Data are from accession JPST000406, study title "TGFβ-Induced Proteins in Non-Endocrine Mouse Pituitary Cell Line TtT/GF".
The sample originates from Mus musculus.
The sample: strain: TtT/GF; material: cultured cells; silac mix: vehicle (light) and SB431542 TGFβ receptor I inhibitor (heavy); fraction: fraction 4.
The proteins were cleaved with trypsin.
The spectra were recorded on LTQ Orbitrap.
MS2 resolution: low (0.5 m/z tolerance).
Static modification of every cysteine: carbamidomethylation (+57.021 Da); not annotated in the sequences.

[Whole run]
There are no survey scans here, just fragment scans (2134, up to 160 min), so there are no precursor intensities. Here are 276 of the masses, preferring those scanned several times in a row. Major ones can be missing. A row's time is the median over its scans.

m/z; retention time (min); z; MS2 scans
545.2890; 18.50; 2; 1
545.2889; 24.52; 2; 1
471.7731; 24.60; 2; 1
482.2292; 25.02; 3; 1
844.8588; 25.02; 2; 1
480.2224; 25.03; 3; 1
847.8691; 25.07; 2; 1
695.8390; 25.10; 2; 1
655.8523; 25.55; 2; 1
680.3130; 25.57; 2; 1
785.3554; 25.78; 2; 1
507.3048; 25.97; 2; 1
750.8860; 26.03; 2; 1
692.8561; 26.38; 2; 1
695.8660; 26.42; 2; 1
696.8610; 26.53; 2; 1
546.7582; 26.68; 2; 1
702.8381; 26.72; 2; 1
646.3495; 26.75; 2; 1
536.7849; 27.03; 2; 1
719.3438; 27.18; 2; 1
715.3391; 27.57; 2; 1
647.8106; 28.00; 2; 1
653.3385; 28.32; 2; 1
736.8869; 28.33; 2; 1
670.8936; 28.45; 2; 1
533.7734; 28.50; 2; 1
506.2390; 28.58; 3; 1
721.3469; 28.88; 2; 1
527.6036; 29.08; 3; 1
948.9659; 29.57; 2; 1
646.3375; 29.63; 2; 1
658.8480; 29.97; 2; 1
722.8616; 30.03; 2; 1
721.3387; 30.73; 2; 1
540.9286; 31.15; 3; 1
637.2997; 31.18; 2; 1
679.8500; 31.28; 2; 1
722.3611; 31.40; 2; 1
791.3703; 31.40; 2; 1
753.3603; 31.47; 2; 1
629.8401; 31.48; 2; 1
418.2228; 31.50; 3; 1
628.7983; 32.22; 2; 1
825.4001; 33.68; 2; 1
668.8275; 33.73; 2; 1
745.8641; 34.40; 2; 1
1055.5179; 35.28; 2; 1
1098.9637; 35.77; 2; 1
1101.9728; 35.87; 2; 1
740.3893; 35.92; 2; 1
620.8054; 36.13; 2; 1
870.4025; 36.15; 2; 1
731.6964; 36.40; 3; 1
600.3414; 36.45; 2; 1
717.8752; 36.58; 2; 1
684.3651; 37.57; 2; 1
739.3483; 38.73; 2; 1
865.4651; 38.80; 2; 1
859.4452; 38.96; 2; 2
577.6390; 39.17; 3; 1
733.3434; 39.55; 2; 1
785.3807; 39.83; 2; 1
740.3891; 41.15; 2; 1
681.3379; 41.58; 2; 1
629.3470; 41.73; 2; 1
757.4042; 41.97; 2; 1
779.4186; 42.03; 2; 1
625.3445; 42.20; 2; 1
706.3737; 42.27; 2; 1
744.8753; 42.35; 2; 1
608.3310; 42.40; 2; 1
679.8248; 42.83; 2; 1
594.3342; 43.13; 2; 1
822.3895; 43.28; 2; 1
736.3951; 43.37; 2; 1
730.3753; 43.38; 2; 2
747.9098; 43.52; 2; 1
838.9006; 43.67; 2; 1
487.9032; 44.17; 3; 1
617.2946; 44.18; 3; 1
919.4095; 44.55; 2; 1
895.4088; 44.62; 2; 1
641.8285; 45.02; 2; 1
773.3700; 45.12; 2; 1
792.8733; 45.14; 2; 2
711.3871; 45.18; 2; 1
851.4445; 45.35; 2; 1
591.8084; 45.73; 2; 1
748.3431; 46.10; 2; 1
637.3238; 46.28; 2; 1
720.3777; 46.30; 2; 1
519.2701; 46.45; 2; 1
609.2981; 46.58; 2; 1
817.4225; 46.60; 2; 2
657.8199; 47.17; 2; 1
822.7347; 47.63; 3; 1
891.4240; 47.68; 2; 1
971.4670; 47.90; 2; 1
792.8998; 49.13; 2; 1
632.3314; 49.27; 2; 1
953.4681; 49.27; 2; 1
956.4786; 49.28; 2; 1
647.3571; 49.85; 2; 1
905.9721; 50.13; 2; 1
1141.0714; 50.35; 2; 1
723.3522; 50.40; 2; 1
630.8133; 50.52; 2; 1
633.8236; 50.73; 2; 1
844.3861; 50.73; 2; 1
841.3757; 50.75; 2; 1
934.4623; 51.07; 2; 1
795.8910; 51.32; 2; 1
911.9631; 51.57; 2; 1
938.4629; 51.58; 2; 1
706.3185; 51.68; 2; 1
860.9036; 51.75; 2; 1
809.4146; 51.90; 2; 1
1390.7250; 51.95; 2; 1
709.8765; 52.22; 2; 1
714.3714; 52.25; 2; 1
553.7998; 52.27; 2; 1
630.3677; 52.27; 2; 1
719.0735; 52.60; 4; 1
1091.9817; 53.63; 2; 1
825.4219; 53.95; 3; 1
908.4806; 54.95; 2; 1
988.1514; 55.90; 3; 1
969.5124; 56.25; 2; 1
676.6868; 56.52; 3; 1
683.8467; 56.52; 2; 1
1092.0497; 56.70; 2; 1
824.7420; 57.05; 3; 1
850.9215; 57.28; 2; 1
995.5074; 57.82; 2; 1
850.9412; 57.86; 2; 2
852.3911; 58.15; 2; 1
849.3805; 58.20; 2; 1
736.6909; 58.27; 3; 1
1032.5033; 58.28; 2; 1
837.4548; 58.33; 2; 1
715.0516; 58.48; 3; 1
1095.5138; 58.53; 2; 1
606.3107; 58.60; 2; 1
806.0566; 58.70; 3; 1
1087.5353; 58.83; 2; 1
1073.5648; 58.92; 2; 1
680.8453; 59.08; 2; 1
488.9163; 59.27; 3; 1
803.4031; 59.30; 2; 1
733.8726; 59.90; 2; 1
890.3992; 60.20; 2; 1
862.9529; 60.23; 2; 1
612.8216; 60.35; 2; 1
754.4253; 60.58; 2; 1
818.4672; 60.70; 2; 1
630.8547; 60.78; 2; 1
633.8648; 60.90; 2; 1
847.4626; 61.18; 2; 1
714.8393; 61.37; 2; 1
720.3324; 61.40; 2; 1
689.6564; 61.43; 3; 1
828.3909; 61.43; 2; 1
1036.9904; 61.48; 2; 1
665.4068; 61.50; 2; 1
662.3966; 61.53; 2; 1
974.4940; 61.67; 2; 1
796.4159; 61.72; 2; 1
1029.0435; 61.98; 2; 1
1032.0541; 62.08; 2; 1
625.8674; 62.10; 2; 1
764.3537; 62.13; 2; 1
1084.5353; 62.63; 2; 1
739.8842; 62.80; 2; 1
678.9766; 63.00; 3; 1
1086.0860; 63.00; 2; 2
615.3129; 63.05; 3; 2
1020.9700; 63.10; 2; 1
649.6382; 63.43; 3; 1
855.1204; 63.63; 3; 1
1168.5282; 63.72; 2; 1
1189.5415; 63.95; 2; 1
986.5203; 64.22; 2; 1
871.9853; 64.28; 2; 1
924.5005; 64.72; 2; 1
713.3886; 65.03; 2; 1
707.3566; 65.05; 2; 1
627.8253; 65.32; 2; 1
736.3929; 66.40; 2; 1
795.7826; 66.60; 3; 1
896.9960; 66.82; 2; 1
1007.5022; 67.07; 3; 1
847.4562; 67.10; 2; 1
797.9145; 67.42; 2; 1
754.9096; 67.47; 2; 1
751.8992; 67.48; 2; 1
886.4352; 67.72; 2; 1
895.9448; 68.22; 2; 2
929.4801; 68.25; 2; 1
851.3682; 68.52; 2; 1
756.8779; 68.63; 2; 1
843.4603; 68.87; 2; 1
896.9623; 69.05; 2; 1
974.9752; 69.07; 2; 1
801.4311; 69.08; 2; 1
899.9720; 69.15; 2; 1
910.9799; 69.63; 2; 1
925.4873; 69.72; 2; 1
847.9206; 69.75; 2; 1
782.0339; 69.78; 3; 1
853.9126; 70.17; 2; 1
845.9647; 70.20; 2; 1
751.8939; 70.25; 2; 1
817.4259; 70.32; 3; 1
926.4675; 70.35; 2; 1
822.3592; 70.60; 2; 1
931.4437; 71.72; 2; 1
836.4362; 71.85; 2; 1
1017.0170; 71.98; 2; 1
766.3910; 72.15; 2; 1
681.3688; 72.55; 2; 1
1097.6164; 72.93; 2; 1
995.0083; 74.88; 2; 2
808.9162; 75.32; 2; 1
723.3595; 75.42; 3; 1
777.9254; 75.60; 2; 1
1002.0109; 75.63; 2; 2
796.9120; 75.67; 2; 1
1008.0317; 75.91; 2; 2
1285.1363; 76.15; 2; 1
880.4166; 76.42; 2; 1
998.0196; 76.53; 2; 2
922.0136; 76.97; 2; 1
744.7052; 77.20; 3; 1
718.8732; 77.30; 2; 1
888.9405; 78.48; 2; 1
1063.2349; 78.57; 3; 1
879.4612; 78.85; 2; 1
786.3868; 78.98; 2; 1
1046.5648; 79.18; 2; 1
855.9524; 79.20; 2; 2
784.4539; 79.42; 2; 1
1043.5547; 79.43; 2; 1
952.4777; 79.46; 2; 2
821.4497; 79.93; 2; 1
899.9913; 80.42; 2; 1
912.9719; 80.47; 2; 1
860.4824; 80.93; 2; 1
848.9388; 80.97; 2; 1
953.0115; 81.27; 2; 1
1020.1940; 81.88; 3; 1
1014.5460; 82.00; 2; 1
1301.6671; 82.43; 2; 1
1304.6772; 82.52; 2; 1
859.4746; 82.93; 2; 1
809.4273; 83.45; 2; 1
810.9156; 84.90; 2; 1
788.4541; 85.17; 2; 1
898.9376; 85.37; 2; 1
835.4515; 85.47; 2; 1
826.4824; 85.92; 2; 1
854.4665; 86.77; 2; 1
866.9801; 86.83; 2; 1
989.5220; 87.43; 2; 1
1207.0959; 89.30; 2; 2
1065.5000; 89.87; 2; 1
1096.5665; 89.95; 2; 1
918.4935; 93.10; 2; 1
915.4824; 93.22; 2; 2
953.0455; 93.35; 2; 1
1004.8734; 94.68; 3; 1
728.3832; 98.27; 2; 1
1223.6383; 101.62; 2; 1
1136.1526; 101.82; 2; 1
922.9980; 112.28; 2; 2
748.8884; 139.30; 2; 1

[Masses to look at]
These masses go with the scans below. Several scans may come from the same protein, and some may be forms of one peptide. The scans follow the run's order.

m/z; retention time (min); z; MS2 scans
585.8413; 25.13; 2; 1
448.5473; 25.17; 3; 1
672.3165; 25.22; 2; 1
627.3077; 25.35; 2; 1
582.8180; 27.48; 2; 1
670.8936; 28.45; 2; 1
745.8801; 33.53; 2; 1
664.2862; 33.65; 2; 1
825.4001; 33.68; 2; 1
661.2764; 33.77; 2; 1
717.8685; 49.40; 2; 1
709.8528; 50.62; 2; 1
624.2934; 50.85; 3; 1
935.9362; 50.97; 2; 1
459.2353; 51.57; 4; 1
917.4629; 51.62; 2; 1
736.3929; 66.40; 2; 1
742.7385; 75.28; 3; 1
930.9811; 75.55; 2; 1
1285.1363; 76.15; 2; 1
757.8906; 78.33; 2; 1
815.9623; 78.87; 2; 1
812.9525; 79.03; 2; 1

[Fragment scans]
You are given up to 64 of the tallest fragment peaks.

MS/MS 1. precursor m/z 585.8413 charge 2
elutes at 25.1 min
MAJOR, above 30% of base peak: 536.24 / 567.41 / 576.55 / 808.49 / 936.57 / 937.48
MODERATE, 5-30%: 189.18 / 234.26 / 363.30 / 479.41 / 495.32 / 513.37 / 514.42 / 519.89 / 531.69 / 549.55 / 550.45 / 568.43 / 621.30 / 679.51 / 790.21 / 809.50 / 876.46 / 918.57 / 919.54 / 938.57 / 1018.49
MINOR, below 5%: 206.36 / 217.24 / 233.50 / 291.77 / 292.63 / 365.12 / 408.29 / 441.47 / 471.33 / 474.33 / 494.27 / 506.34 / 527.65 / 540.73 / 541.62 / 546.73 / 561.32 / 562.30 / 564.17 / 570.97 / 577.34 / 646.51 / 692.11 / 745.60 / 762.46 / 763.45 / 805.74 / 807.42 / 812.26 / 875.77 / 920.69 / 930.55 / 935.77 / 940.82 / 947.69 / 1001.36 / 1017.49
Hits:
1) VK(+6)EEEAALAAK(+6) [near certain, 99%]
Annotation:
- 937.48: y9
- 536.24: y10^2
- 576.55: precursor-18^2
- 808.49: y8
- 679.51: y7
- 1018.49: b10
- 550.45: y6
- 919.54: y9-18 or a9
- 363.30: b3
- 938.57: y9 isotope
- 234.26: b2
- 876.46: b8
- 809.50: y8 isotope
- 621.30: b5
- 479.41: y5
- 930.55: b9-17
- 763.45: b7
- 408.29: y4
- 947.69: b9
- 217.24: b2-17
- 474.33: b4-18

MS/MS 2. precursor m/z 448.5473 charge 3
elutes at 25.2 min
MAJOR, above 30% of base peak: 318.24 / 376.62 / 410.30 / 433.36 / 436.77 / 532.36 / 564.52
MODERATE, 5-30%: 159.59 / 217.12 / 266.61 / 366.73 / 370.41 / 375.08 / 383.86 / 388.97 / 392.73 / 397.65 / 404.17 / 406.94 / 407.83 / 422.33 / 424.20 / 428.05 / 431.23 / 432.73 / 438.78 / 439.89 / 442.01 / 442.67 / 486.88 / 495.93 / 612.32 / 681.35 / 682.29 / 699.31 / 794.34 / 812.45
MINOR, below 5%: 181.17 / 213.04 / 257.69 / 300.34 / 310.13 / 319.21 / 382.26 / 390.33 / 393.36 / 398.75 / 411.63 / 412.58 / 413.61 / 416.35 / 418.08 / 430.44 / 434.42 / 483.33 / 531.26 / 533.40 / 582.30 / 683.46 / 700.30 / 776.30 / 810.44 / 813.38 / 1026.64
Hits:
1) DTHEESLVDHR(+6) [near certain, 99%]
Annotation:
- 410.30: y10^3
- 376.62: y9^3
- 318.24: y2
- 433.36: y3
- 532.36: y4
- 564.52: y9^2
- 794.34: b7-18
- 422.33: y7-18^2
- 266.61: y4^2
- 442.67: precursor-18^3
- 699.31: b6
- 812.45: b7
- 486.88: y8-18^2
- 495.93: y8^2
- 431.23: y7^2
- 217.12: b2
- 159.59: y2^2
- 366.73: y6^2
- 406.94: b7^2
- 612.32: b5
- 434.42: y3 isotope
- 582.30: b10^2
- 483.33: b4
- 700.30: b6 isotope
- 181.17: y1
- 533.40: y4 isotope
- 416.35: y3-17
- 813.38: b7 isotope

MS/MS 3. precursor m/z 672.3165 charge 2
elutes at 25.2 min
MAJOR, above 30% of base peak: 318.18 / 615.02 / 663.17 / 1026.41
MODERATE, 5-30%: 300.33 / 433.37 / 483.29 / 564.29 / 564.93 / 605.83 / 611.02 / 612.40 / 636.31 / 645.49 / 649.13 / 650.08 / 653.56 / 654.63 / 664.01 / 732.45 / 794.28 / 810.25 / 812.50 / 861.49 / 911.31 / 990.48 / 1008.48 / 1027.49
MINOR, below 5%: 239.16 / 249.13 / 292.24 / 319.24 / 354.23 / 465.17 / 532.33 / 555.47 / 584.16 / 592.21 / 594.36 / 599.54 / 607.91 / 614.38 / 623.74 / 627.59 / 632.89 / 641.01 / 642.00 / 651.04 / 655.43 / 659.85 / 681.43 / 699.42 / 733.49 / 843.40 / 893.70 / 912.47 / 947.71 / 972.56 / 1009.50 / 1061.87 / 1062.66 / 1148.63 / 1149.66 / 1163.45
Same neutral mass as scan 2, in a different charge state and at about the same time. The peaks in common include that scan's b4, b5, b6, b7, y2, y3, y4 and y9^2.
Hits:
1) DTHEESLVDHR(+6) [near certain, 99%]
Annotation:
- 663.17: precursor-18^2
- 318.18: y2
- 1026.41: b9
- 615.02: y10^2
- 564.29: y9^2
- 861.49: y7
- 911.31: b8
- 990.48: y8
- 732.45: y6
- 612.40: b5
- 794.28: b7-18
- 1027.49: b9 isotope
- 645.49: y5
- 483.29: b4
- 605.83: y10-18^2
- 812.50: b7
- 1008.48: b9-18
- 433.37: y3
- 912.47: b8 isotope
- 354.23: b3
- 843.40: y7-18
- 532.33: y4
- 699.42: b6
- 733.49: y6 isotope
- 1163.45: b10
- 1009.50: b9-18 isotope
- 681.43: b6-18
- 594.36: b5-18
- 465.17: b4-18
- 972.56: y8-18

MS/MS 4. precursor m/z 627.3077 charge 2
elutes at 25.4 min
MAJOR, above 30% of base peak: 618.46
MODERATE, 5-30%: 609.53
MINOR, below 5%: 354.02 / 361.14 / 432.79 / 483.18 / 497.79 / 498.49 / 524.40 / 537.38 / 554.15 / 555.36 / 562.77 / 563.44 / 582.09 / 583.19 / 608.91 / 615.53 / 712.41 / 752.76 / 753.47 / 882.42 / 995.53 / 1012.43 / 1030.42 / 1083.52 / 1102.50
Hits:
1) EELEQTYHAK(+6) [near certain, 99%]
Annotation:
- 618.46: precursor-18^2
- 882.42: y7
- 753.47: y6
- 498.49: y8^2
- 995.53: y8
- 524.40: y4
- 361.14: y3
- 562.77: y9^2
- 1012.43: b8-18
- 1030.42: b8
- 483.18: b4-18

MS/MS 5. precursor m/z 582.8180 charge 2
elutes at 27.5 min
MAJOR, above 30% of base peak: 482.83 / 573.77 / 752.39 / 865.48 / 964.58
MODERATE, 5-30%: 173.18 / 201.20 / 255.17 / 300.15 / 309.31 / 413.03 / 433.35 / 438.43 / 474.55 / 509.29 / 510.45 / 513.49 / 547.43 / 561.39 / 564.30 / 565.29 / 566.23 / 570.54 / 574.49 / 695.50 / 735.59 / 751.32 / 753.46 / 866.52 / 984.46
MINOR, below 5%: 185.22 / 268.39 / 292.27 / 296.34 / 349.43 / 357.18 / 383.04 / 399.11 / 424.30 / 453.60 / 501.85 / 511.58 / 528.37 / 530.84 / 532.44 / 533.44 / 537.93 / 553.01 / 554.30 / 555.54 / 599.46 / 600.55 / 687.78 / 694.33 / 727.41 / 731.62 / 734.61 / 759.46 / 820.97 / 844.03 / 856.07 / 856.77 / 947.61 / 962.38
Hits:
1) TVVIGEQEQR(+6) [near certain, 99%]
Annotation:
- 752.39: y6
- 482.83: y8^2
- 865.48: y7
- 964.58: y8
- 573.77: precursor-18^2
- 300.15: b3
- 413.03: b4
- 695.50: y5
- 984.46: b9
- 438.43: y3
- 201.20: b2
- 433.35: y7^2
- 753.46: y6 isotope
- 309.31: y2
- 173.18: a2
- 866.52: y7 isotope
- 727.41: b7
- 947.61: y8-17
- 599.46: b6
- 292.27: y2-17

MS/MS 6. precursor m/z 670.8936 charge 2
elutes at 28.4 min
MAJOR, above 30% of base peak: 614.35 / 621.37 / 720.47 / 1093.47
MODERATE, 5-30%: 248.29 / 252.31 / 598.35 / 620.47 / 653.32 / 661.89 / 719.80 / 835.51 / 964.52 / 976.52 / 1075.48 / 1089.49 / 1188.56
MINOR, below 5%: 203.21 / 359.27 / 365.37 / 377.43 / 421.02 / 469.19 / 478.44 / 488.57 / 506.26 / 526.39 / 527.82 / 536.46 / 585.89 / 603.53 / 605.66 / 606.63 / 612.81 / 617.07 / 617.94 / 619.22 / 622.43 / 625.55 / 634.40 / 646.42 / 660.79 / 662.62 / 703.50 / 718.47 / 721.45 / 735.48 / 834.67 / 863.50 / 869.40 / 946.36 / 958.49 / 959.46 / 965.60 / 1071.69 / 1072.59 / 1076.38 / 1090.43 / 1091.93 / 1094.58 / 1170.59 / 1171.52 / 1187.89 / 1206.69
Hits:
1) IK(+6)EEDNQLIVK(+6) [near certain, 99%]
Annotation:
- 1093.47: y9
- 720.47: y6
- 614.35: y10^2
- 621.37: b5
- 964.52: y8
- 1089.49: b9
- 661.89: precursor-18^2
- 1188.56: b10
- 1075.48: y9-18
- 835.51: y7
- 976.52: b8
- 248.29: b2
- 252.31: y2
- 377.43: b3
- 1094.58: y9 isotope
- 863.50: b7
- 365.37: y3
- 1072.59: b9-17
- 1090.43: b9 isotope
- 506.26: b4
- 721.45: y6 isotope
- 1071.69: b9-18
- 1076.38: y9-18 isotope
- 622.43: b5 isotope
- 965.60: y8 isotope

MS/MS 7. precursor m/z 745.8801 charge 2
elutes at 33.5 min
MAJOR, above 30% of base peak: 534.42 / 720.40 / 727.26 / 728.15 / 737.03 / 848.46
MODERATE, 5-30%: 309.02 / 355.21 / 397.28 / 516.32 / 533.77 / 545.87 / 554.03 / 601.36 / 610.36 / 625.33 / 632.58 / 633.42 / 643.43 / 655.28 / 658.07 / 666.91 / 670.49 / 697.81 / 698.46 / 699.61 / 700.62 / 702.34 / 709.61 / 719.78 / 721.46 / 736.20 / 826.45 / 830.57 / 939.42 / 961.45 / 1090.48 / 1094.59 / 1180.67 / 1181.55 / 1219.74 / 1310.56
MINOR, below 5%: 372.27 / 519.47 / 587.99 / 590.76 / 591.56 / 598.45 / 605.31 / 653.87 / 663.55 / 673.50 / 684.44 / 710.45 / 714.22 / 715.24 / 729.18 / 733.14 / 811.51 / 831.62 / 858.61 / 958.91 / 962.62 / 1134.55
Hits:
1) ASLEELQSVHSER(+6) [near certain, 99%]
Annotation:
- 737.03: precursor-18^2
- 720.40: y6
- 534.42: y4
- 848.46: y7
- 961.45: y8
- 1094.59: b10
- 666.91: y11^2
- 397.28: y3
- 1090.48: y9
- 1181.55: b11
- 702.34: y6-18
- 1219.74: y10
- 610.36: y10^2
- 643.43: b6
- 1310.56: b12
- 625.33: b6-18
- 939.42: b9-18
- 545.87: y9^2
- 516.32: y4-18
- 721.46: y6 isotope
- 858.61: b8
- 962.62: y8 isotope

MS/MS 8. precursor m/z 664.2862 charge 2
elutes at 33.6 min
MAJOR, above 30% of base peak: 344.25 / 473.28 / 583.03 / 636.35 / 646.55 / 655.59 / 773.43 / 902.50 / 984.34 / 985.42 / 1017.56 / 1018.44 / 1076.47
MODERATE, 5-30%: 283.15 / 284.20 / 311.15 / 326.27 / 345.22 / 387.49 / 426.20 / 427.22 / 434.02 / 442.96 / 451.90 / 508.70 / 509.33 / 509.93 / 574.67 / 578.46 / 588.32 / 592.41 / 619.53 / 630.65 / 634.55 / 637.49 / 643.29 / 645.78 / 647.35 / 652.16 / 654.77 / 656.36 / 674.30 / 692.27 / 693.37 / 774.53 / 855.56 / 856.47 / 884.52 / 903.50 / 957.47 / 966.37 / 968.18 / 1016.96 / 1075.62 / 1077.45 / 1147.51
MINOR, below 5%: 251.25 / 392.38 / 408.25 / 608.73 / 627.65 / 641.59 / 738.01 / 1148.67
Hits:
1) YFDEHYEYR(+6) [near certain, 99%]
Annotation:
- 344.25: y2
- 636.35: y4
- 1017.56: y7
- 984.34: b7
- 773.43: y5
- 655.59: precursor-18^2
- 583.03: y8^2
- 902.50: y6
- 473.28: y3
- 509.33: y7^2
- 283.15: a2
- 442.96: y6-18^2
- 387.49: y5^2
- 692.27: b5
- 774.53: y5 isotope
- 426.20: b3
- 637.49: y4 isotope
- 903.50: y6 isotope
- 966.37: b7-18
- 311.15: b2
- 674.30: b5-18
- 451.90: y6^2
- 884.52: y6-18
- 427.22: b3 isotope
- 326.27: y2-18
- 408.25: b3-18

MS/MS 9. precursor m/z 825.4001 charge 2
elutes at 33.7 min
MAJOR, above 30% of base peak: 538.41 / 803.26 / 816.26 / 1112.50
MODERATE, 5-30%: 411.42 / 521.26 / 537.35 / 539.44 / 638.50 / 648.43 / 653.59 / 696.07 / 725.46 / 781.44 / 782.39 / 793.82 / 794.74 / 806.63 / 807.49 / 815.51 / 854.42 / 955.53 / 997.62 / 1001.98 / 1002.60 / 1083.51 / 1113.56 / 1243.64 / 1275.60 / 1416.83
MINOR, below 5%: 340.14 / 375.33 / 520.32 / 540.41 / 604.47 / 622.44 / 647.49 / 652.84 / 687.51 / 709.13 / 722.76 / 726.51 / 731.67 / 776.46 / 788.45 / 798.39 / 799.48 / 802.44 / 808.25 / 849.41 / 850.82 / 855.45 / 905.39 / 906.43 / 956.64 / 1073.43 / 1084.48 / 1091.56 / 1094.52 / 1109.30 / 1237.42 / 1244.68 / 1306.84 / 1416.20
Hits:
1) AR(+6)PTTDSFDDYPPR(+6) [likely, 70%]
2) something else [long shot, 30%]
Annotation:
- 1112.50: b10
- 538.41: y4
- 816.26: precursor-18^2
- 648.43: b6
- 997.62: b9
- 1002.60: y8
- 539.44: y4 isotope
- 653.59: y5
- 1416.83: y12
- 1275.60: b11
- 1113.56: b10 isotope
- 1094.52: b10-18
- 520.32: y4-18
- 375.33: y3

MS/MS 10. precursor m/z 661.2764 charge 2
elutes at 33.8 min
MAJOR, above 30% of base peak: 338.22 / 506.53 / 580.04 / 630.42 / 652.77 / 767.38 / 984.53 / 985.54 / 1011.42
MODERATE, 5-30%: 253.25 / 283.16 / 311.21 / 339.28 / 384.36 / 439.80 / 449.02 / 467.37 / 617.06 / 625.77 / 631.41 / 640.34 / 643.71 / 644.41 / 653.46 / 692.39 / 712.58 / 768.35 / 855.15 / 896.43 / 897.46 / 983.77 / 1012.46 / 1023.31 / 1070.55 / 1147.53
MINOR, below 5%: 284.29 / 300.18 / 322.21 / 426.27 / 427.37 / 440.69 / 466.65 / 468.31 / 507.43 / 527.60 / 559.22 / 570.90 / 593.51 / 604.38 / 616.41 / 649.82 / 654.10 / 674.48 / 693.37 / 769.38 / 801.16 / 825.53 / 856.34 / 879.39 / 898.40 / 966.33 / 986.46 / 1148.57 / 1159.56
Compared with scan 8, this peptide measures about 6.02 Da lighter. Shared peaks include that scan's b2, b3, b5 and b7. Moved by the same mass, divided by the ion's charge: that scan's y2 to 338.22, y3 to 467.37, y4 to 630.42, y5 to 767.38, y5^2 to 384.36.
Hits:
1) YFDEHYEYR [near certain, 99%]
Annotation:
- 652.77: precursor-18^2
- 338.22: y2
- 984.53: b7
- 506.53: y7^2
- 630.42: y4
- 767.38: y5
- 985.54: b7 isotope
- 580.04: y8^2
- 1011.42: y7
- 896.43: y6
- 692.39: b5
- 439.80: y6-18^2
- 855.15: b6
- 283.16: a2
- 897.46: y6 isotope
- 467.37: y3
- 384.36: y5^2
- 311.21: b2
- 1147.53: b8
- 426.27: b3
- 1148.57: b8 isotope
- 693.37: b5 isotope
- 468.31: y3 isotope
- 879.39: y6-17
- 856.34: b6 isotope
- 966.33: b7-18

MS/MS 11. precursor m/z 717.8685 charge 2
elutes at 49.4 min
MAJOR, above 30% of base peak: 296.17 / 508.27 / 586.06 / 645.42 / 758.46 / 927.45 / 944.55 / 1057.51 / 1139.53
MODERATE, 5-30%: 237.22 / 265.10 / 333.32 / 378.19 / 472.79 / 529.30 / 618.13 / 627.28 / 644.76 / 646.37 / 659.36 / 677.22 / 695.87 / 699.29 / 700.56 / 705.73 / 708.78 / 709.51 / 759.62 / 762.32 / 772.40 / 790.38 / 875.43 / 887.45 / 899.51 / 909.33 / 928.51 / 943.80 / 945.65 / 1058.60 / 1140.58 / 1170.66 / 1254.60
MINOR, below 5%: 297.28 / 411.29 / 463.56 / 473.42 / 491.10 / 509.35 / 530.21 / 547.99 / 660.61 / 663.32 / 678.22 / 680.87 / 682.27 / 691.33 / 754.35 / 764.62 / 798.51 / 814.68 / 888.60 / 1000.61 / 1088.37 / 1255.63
Hits:
1) TYIIGELHPDDR(+6) [near certain, 99%]
Annotation:
- 508.27: y4
- 944.55: y8
- 927.45: b8
- 645.42: y5
- 1139.53: b10
- 296.17: y2
- 1057.51: y9
- 758.46: y6
- 586.06: y10^2
- 708.78: precursor-18^2
- 529.30: y9^2
- 887.45: y7
- 790.38: b7
- 1140.58: b10 isotope
- 1254.60: b11
- 378.19: b3
- 659.36: b6-18
- 265.10: b2
- 928.51: b8 isotope
- 237.22: a2
- 899.51: a8
- 1058.60: y9 isotope
- 627.28: y5-18
- 772.40: b7-18
- 1170.66: y10
- 945.65: y8 isotope
- 472.79: y8^2
- 646.37: y5 isotope
- 677.22: b6
- 759.62: y6 isotope
- 1255.63: b11 isotope
- 888.60: y7 isotope
- 509.35: y4 isotope
- 411.29: y3
- 473.42: b4-18
- 678.22: b6 isotope

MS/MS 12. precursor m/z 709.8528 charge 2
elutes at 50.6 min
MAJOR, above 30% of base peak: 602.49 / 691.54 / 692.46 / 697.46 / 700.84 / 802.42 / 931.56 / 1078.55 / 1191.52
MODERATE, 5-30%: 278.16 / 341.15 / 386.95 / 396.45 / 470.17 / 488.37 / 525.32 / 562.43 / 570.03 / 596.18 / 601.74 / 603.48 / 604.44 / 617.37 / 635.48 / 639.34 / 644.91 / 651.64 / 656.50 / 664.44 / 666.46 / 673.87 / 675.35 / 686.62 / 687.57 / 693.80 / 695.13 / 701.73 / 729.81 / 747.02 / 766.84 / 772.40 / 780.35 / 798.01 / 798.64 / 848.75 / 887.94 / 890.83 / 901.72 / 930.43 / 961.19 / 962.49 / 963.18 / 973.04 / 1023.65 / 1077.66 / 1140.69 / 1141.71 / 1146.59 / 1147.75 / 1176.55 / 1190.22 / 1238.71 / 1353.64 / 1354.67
Hits:
1) VQIFEYNENTR(+6) [near certain, 99%]
Annotation:
- 1078.55: y8
- 700.84: precursor-18^2
- 1191.52: y9
- 802.42: y6
- 931.56: y7
- 639.34: y5
- 780.35: b6
- 617.37: b5
- 525.32: y4
- 1023.65: b8
- 341.15: b3
- 488.37: b4
- 1238.71: b10
- 596.18: y9^2
- 396.45: y3
- 470.17: b4-18

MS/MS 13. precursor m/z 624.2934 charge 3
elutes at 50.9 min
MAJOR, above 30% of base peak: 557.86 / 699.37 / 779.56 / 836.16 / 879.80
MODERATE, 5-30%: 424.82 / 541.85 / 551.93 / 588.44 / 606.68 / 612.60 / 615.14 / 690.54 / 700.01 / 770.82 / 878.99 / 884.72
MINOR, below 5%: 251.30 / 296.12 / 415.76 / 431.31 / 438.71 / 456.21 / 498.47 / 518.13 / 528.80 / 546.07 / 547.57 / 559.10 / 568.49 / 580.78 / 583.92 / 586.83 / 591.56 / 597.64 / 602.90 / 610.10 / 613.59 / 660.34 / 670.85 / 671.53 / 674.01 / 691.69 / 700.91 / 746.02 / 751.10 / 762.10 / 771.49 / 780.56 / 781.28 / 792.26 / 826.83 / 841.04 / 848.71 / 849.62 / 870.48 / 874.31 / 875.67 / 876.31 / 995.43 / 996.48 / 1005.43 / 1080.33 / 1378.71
Hits:
1) LSLCGEESFGTGSDHIR(+6) [near certain, 99%]
Annotation:
- 836.16: y15^2
- 779.56: y14^2
- 557.86: y15^3
- 699.37: y13^2
- 879.80: y16^2
- 770.82: y14-18^2 or y14-17^2
- 606.68: y11^2
- 690.54: y6
- 424.82: y8^2
- 541.85: y10^2
- 848.71: y8
- 431.31: y3
- 771.49: b7-18
- 849.62: y8 isotope
- 670.85: y12^2
- 591.56: b11^2
- 691.69: y6 isotope

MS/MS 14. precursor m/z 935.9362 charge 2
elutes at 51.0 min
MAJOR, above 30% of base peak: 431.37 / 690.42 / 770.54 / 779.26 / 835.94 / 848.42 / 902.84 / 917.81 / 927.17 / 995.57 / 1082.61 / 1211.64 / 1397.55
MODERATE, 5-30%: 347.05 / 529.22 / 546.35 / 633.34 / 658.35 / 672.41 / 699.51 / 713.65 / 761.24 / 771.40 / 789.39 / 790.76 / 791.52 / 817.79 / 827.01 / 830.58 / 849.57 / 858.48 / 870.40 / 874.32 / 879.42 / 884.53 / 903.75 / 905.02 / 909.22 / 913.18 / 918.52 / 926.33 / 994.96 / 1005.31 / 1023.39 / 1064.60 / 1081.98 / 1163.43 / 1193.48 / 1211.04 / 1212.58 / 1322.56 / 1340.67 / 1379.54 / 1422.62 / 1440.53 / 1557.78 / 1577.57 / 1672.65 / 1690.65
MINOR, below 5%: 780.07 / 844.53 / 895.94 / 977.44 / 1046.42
Same neutral mass as scan 13, at another charge and at about the same time. Shared peaks include scan 13's y3, y6, y8, y13^2, y14^2, y15^2 and y16^2.
Hits:
1) LSLCGEESFGTGSDHIR(+6) [near certain, 99%]
Annotation:
- 848.42: y8
- 927.17: precursor-18^2
- 1082.61: y10
- 690.42: y6
- 1397.55: y13
- 995.57: y9
- 835.94: y15^2
- 1211.64: y11
- 431.37: y3
- 779.26: y14^2
- 770.54: y14-18^2
- 1690.65: b16
- 791.52: y7
- 827.01: y15-18^2
- 879.42: y16^2
- 830.58: y8-18
- 1577.57: b15
- 633.34: y5
- 1064.60: y10-18
- 546.35: y4
- 1023.39: b9
- 1340.67: y12
- 1557.78: y14
- 1440.53: b14
- 1672.65: b16-18
- 858.48: b8-18
- 789.39: b7
- 1212.58: y11 isotope
- 849.57: y8 isotope
- 699.51: y13^2
- 1422.62: b14-18
- 1322.56: y12-18
- 672.41: y6-18
- 977.44: y9-18

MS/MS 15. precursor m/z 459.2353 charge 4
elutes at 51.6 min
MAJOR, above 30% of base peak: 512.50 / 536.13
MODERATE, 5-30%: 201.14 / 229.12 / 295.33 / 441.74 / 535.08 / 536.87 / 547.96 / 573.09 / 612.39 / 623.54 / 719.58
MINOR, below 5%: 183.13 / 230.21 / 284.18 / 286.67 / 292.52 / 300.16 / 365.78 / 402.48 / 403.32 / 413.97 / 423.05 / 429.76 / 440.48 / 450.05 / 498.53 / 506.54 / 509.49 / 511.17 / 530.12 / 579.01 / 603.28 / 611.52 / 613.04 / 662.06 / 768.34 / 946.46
Hits:
1) VEAPDVEVHGPDWHLK(+6) [near certain, 99%]
Annotation:
- 536.13: y14^3
- 512.50: y13^3
- 441.74: y11^3
- 295.33: y4^2
- 229.12: b2
- 573.09: y15-18^3
- 719.58: y12^2
- 623.54: b12^2
- 612.39: y10^2
- 547.96: y9^2
- 201.14: a2
- 300.16: b3
- 662.06: y11^2
- 429.76: y7^2
- 603.28: y10-18^2
- 498.53: y8^2

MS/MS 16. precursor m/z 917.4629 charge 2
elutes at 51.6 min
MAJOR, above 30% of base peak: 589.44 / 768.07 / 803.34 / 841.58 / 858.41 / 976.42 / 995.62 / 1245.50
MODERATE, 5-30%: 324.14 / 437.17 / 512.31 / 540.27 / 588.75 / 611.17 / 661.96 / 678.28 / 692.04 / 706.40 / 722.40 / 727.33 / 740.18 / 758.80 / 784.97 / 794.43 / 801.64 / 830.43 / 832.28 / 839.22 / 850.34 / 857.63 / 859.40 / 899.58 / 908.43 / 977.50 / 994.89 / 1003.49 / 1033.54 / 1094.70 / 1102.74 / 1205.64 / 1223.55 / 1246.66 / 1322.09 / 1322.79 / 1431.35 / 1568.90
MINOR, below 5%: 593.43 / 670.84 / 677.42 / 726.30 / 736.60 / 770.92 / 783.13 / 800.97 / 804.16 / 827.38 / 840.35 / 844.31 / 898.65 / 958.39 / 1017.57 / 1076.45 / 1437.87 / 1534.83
Hits:
1) VEAPDVEVHGPDWHLK(+6) [near certain, 99%]
Annotation:
- 803.34: y14^2
- 768.07: y13^2
- 1245.50: b12
- 858.41: y7
- 589.44: y4
- 841.58: b15^2 or y7-17
- 976.42: b9
- 995.62: y8
- 1094.70: y9
- 908.43: precursor-18^2
- 794.43: y14-18^2
- 1223.55: y10
- 977.50: b9 isotope
- 784.97: b14^2
- 661.96: y11^2
- 1033.54: b10
- 512.31: b5
- 1205.64: y10-18
- 859.40: y7 isotope
- 801.64: y6
- 1322.79: y11
- 1246.66: b12 isotope
- 611.17: b6
- 1568.90: b14
- 722.40: b7-18
- 593.43: b6-18
- 958.39: b9-18
- 1437.87: y12
- 1534.83: y13

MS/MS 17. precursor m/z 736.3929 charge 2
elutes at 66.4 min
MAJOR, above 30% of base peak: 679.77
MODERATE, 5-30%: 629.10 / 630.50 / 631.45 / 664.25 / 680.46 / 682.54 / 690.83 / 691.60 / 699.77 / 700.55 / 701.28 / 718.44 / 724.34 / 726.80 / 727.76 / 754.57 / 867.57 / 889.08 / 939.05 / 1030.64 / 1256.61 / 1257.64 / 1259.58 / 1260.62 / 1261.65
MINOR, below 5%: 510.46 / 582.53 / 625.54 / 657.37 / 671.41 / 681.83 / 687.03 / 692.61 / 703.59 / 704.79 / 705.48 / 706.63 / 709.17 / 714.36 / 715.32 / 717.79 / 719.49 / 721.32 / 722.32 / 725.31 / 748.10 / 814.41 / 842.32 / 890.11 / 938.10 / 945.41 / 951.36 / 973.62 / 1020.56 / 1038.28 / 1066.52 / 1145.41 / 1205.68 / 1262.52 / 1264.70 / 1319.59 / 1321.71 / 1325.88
Hits:
1) VLNDYLEDLHLK [near certain, 99%]
Annotation:
- 718.44: b6
- 727.76: precursor-18^2
- 630.50: y10^2
- 1259.58: y10
- 1260.62: y10 isotope
- 867.57: y7
- 754.57: y6
- 1030.64: y8
- 719.49: b6 isotope
- 945.41: b8-17
- 1325.88: b11
- 625.54: y5
- 510.46: y4

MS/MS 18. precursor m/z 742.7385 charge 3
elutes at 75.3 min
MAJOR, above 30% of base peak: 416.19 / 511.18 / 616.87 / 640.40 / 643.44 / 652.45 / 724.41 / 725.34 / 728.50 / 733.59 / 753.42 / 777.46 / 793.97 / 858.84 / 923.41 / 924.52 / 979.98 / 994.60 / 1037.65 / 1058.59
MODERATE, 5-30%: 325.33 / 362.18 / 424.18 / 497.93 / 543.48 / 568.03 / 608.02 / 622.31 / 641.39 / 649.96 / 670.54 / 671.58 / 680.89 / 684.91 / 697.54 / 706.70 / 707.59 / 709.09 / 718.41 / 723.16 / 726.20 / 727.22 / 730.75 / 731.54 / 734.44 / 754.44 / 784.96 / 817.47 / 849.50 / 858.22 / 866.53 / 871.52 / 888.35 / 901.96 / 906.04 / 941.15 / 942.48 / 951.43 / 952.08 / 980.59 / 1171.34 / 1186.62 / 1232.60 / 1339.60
Hits:
1) K(+6)PALPYTPGSDVAGIIESVGDK(+6) [near certain, 99%]
Annotation:
- 923.41: y9
- 652.45: b13^2
- 640.40: y6
- 728.50: b15-18^2
- 725.34: y15^2
- 753.42: y7
- 994.60: y10
- 416.19: b4
- 643.44: b13-18^2
- 793.97: b16^2
- 511.18: y5
- 1037.65: b21^2
- 858.84: b17^2
- 616.87: b12^2
- 777.46: b7
- 924.52: y9 isotope
- 979.98: b20^2
- 608.02: b12-18^2
- 866.53: y8
- 680.89: b14^2
- 906.04: y18^2
- 942.48: b19-18^2
- 901.96: b18^2
- 784.96: b16-18^2
- 951.43: b19^2
- 424.18: y4
- 325.33: y3
- 622.31: y6-18
- 849.50: y8-17 or b17-18^2
- 641.39: y6 isotope
- 754.44: y7 isotope
- 1232.60: b12
- 497.93: y10^2

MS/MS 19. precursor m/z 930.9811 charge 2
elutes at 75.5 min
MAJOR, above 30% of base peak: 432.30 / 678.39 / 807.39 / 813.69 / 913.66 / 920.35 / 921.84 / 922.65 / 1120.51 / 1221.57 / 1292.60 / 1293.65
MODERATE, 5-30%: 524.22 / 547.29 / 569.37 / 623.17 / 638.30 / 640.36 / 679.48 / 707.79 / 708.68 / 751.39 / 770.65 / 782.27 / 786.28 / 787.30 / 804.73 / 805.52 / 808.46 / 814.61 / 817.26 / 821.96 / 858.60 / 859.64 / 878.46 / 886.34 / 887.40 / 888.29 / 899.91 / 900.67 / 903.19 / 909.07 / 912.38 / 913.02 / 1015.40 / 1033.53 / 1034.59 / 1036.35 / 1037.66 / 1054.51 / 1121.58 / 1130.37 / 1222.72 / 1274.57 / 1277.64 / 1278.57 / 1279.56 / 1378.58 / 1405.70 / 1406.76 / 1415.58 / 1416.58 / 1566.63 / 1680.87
Hits:
1) VENLLATSLLEMDHNR(+6) [near certain, 99%]
Annotation:
- 1292.60: y11
- 1221.57: y10
- 920.35: y7
- 921.84: precursor-18^2
- 807.39: y6
- 1120.51: y9
- 678.39: y5
- 1293.65: y11 isotope
- 432.30: y3
- 1222.72: y10 isotope
- 1033.53: y8
- 808.46: y6 isotope
- 1405.70: y12
- 1121.58: y9 isotope
- 547.29: y4
- 1406.76: y12 isotope
- 1034.59: y8 isotope
- 1054.51: b10
- 679.48: y5 isotope
- 1274.57: y11-18
- 1566.63: b14
- 1680.87: b15
- 569.37: b5
- 640.36: b6
- 1037.66: b10-17

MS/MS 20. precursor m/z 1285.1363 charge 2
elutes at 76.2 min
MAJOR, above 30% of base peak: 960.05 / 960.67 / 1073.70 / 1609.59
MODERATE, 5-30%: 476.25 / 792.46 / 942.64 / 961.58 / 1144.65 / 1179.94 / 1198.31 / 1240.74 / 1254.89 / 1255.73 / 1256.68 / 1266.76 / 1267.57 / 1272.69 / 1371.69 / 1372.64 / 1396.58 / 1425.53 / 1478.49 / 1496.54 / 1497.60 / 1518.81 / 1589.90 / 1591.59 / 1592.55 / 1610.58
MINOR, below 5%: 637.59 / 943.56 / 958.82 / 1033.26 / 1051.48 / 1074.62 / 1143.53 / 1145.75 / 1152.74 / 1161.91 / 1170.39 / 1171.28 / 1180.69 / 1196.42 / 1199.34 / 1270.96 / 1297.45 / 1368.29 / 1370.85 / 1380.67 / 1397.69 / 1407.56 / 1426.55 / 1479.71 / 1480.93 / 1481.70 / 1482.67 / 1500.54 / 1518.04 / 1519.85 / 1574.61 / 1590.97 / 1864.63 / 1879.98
Hits:
1) TQCTAECEAFVQALPASGTAPLLK(+6) [very likely, 90%]
Annotation:
- 960.67: y10
- 1609.59: b14
- 1073.70: y11
- 1255.73: y13-17
- 1371.69: y14
- 1144.65: y12
- 1591.59: b14-18
- 1272.69: y13
- 1610.58: b14 isotope
- 1496.54: b13
- 961.58: y10 isotope
- 1592.55: b14-18 isotope
- 1518.81: y15
- 1425.53: b12
- 1198.31: b10
- 1478.49: b13-18
- 476.25: y4
- 1372.64: y14 isotope
- 1497.60: b13 isotope
- 1256.68: y13-17 isotope
- 1589.90: y16
- 792.46: y8
- 1590.97: y16 isotope
- 1407.56: b12-18
- 1519.85: y15 isotope
- 1074.62: y11 isotope
- 1033.26: b9-18
- 1864.63: b17
- 1145.75: y12 isotope
- 1297.45: b11
- 1426.55: b12 isotope
- 1199.34: b10 isotope
- 1170.39: a10

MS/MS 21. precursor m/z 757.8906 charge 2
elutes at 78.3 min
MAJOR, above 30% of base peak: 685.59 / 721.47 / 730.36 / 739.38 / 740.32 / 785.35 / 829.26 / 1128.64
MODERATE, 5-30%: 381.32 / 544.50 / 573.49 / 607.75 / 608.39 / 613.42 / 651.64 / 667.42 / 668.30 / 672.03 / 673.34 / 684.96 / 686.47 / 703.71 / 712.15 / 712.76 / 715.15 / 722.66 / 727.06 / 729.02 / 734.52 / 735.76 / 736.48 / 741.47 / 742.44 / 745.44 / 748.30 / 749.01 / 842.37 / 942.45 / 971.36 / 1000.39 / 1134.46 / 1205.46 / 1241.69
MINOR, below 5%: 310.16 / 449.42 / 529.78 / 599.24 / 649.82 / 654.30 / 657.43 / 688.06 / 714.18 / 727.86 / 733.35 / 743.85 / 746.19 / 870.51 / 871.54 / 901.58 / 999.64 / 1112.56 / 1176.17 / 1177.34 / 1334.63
Hits:
1) AAMIWIVGEYAER(+6) [near certain, 99%]
Annotation:
- 730.36: y6
- 785.35: b7
- 829.26: y7
- 1128.64: y9
- 749.01: precursor-18^2
- 942.45: y8
- 1205.46: b11
- 842.37: b8
- 971.36: b9
- 544.50: y4
- 673.34: y5
- 1134.46: b10
- 573.49: b5
- 381.32: y3
- 1241.69: y10
- 712.15: y6-18
- 310.16: y2
- 1334.63: b12

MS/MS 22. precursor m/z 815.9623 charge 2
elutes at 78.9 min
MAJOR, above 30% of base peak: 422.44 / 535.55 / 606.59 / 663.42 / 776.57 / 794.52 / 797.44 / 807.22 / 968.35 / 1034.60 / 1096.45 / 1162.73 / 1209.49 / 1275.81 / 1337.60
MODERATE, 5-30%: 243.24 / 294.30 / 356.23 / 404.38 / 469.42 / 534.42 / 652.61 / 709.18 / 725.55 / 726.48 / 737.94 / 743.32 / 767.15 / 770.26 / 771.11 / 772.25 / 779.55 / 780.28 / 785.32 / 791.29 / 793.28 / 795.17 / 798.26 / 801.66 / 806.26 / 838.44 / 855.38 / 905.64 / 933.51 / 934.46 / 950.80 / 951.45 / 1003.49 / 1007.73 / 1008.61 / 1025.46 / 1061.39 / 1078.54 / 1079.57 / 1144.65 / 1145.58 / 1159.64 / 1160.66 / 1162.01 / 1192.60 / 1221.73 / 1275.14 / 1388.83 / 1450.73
Hits:
1) NQLLQEELGALQLR(+6) [near certain, 99%]
Annotation:
- 663.42: y6
- 1209.49: b11
- 535.55: y4
- 1162.73: y10
- 422.44: y3
- 1096.45: b10
- 606.59: y5
- 1034.60: y9
- 968.35: b8
- 776.57: y7
- 807.22: precursor-18^2
- 1337.60: b12
- 1275.81: y11
- 951.45: b8-17
- 1388.83: y12
- 356.23: b3
- 905.64: y8
- 1025.46: b9
- 1450.73: b13
- 1008.61: b9-17
- 1192.60: b11-17
- 855.38: b7
- 1079.57: b10-17
- 294.30: y2
- 726.48: b6
- 838.44: b7-17
- 469.42: b4
- 709.18: b6-17
- 1145.58: y10-17
- 1078.54: b10-18
- 1144.65: y10-18
- 243.24: b2
- 1007.73: b9-18
- 404.38: y3-18

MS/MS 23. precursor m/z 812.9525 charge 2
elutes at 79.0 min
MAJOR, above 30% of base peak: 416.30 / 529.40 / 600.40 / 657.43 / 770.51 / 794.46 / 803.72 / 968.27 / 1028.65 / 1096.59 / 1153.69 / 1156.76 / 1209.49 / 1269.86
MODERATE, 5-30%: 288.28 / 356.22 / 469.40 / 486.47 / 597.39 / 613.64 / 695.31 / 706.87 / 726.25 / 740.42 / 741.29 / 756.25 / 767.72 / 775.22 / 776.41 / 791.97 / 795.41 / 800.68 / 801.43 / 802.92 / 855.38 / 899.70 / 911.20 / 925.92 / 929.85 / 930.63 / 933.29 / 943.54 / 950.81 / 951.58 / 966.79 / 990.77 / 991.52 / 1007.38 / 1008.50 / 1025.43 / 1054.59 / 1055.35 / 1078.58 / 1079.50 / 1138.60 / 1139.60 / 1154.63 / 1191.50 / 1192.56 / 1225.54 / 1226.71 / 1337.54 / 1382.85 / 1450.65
Compared with scan 22, this peptide measures about 6.02 Da lighter. Shared peaks include that scan's b4, b6, b7, b9, b10, b11, b12 and b13. Shifted by that mass: that scan's y2 to 288.28, y3 to 416.30, y4 to 529.40, y5 to 600.40, y6 to 657.43.
Hits:
1) NQLLQEELGALQLR [near certain, 99%]
Annotation:
- 657.43: y6
- 529.40: y4
- 1209.49: b11
- 1156.76: y10
- 600.40: y5
- 416.30: y3
- 1096.59: b10
- 803.72: precursor-18^2
- 770.51: y7
- 1028.65: y9
- 1269.86: y11
- 899.70: y8
- 1337.54: b12
- 1382.85: y12
- 1025.43: b9
- 951.58: b8-17
- 356.22: b3
- 1450.65: b13
- 1008.50: b9-17
- 1079.50: b10-17
- 469.40: b4
- 855.38: b7
- 1192.56: b11-17
- 726.25: b6
- 1078.58: b10-18
- 756.25: y13^2
- 597.39: b5
- 1138.60: y10-18
- 1007.38: b9-18
- 288.28: y2

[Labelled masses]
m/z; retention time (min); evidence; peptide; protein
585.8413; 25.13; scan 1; VK(+6)EEEAALAAK(+6); Ppl
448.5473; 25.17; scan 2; DTHEESLVDHR(+6); Prune2
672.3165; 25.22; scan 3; DTHEESLVDHR(+6); Prune2
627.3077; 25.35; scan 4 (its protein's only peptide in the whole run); EELEQTYHAK(+6); Lmnb1 (rests on one peptide)
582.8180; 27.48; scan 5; TVVIGEQEQR(+6); Prune2
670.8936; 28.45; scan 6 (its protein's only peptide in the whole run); IK(+6)EEDNQLIVK(+6); Cd82 (rests on one peptide)
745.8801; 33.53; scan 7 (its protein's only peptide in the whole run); ASLEELQSVHSER(+6); Hdac7 (rests on one peptide)
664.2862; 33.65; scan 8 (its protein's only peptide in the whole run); YFDEHYEYR(+6); Cks2 (rests on one peptide)
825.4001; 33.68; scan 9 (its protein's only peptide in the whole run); AR(+6)PTTDSFDDYPPR(+6) (uncertain); Eif4b, if the peptide is right (rests on one peptide)
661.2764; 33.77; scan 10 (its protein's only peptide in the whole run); YFDEHYEYR; Cks2 (rests on one peptide)
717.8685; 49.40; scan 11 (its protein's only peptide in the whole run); TYIIGELHPDDR(+6); Cyb5a (rests on one peptide)
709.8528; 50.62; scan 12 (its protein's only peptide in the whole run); VQIFEYNENTR(+6); Seh1l (rests on one peptide)
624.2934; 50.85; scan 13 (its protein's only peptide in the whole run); LSLCGEESFGTGSDHIR(+6); Pgm1 (rests on one peptide)
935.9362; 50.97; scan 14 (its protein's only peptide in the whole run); LSLCGEESFGTGSDHIR(+6); Pgm1 (rests on one peptide)
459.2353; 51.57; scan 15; VEAPDVEVHGPDWHLK(+6); Ahnak
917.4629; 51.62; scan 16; VEAPDVEVHGPDWHLK(+6); Ahnak
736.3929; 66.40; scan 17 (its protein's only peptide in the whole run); VLNDYLEDLHLK; Iqgap3 (rests on one peptide)
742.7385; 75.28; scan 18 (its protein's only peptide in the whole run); K(+6)PALPYTPGSDVAGIIESVGDK(+6); Cryz (rests on one peptide)
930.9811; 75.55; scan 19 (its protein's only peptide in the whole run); VENLLATSLLEMDHNR(+6); Arhgap5 (rests on one peptide)
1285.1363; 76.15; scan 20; TQCTAECEAFVQALPASGTAPLLK(+6); Ppl
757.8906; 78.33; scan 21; AAMIWIVGEYAER(+6); Ap2b1 (or a close relative)
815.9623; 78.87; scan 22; NQLLQEELGALQLR(+6); Ppl
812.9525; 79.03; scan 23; NQLLQEELGALQLR; Ppl

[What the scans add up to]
- Scans 1, 20, 22 and 23: 3 peptides of Periplakin (Ppl, Q9R269). These scans cover residues 562-585, 833-843 and 962-975 of its 1755 residues.
- Scans 2, 3 and 5: 2 peptides of Protein prune homolog 2 (Prune2, Q52KR3). These scans cover residues 1419-1429 and 2868-2877 of its 3084 residues.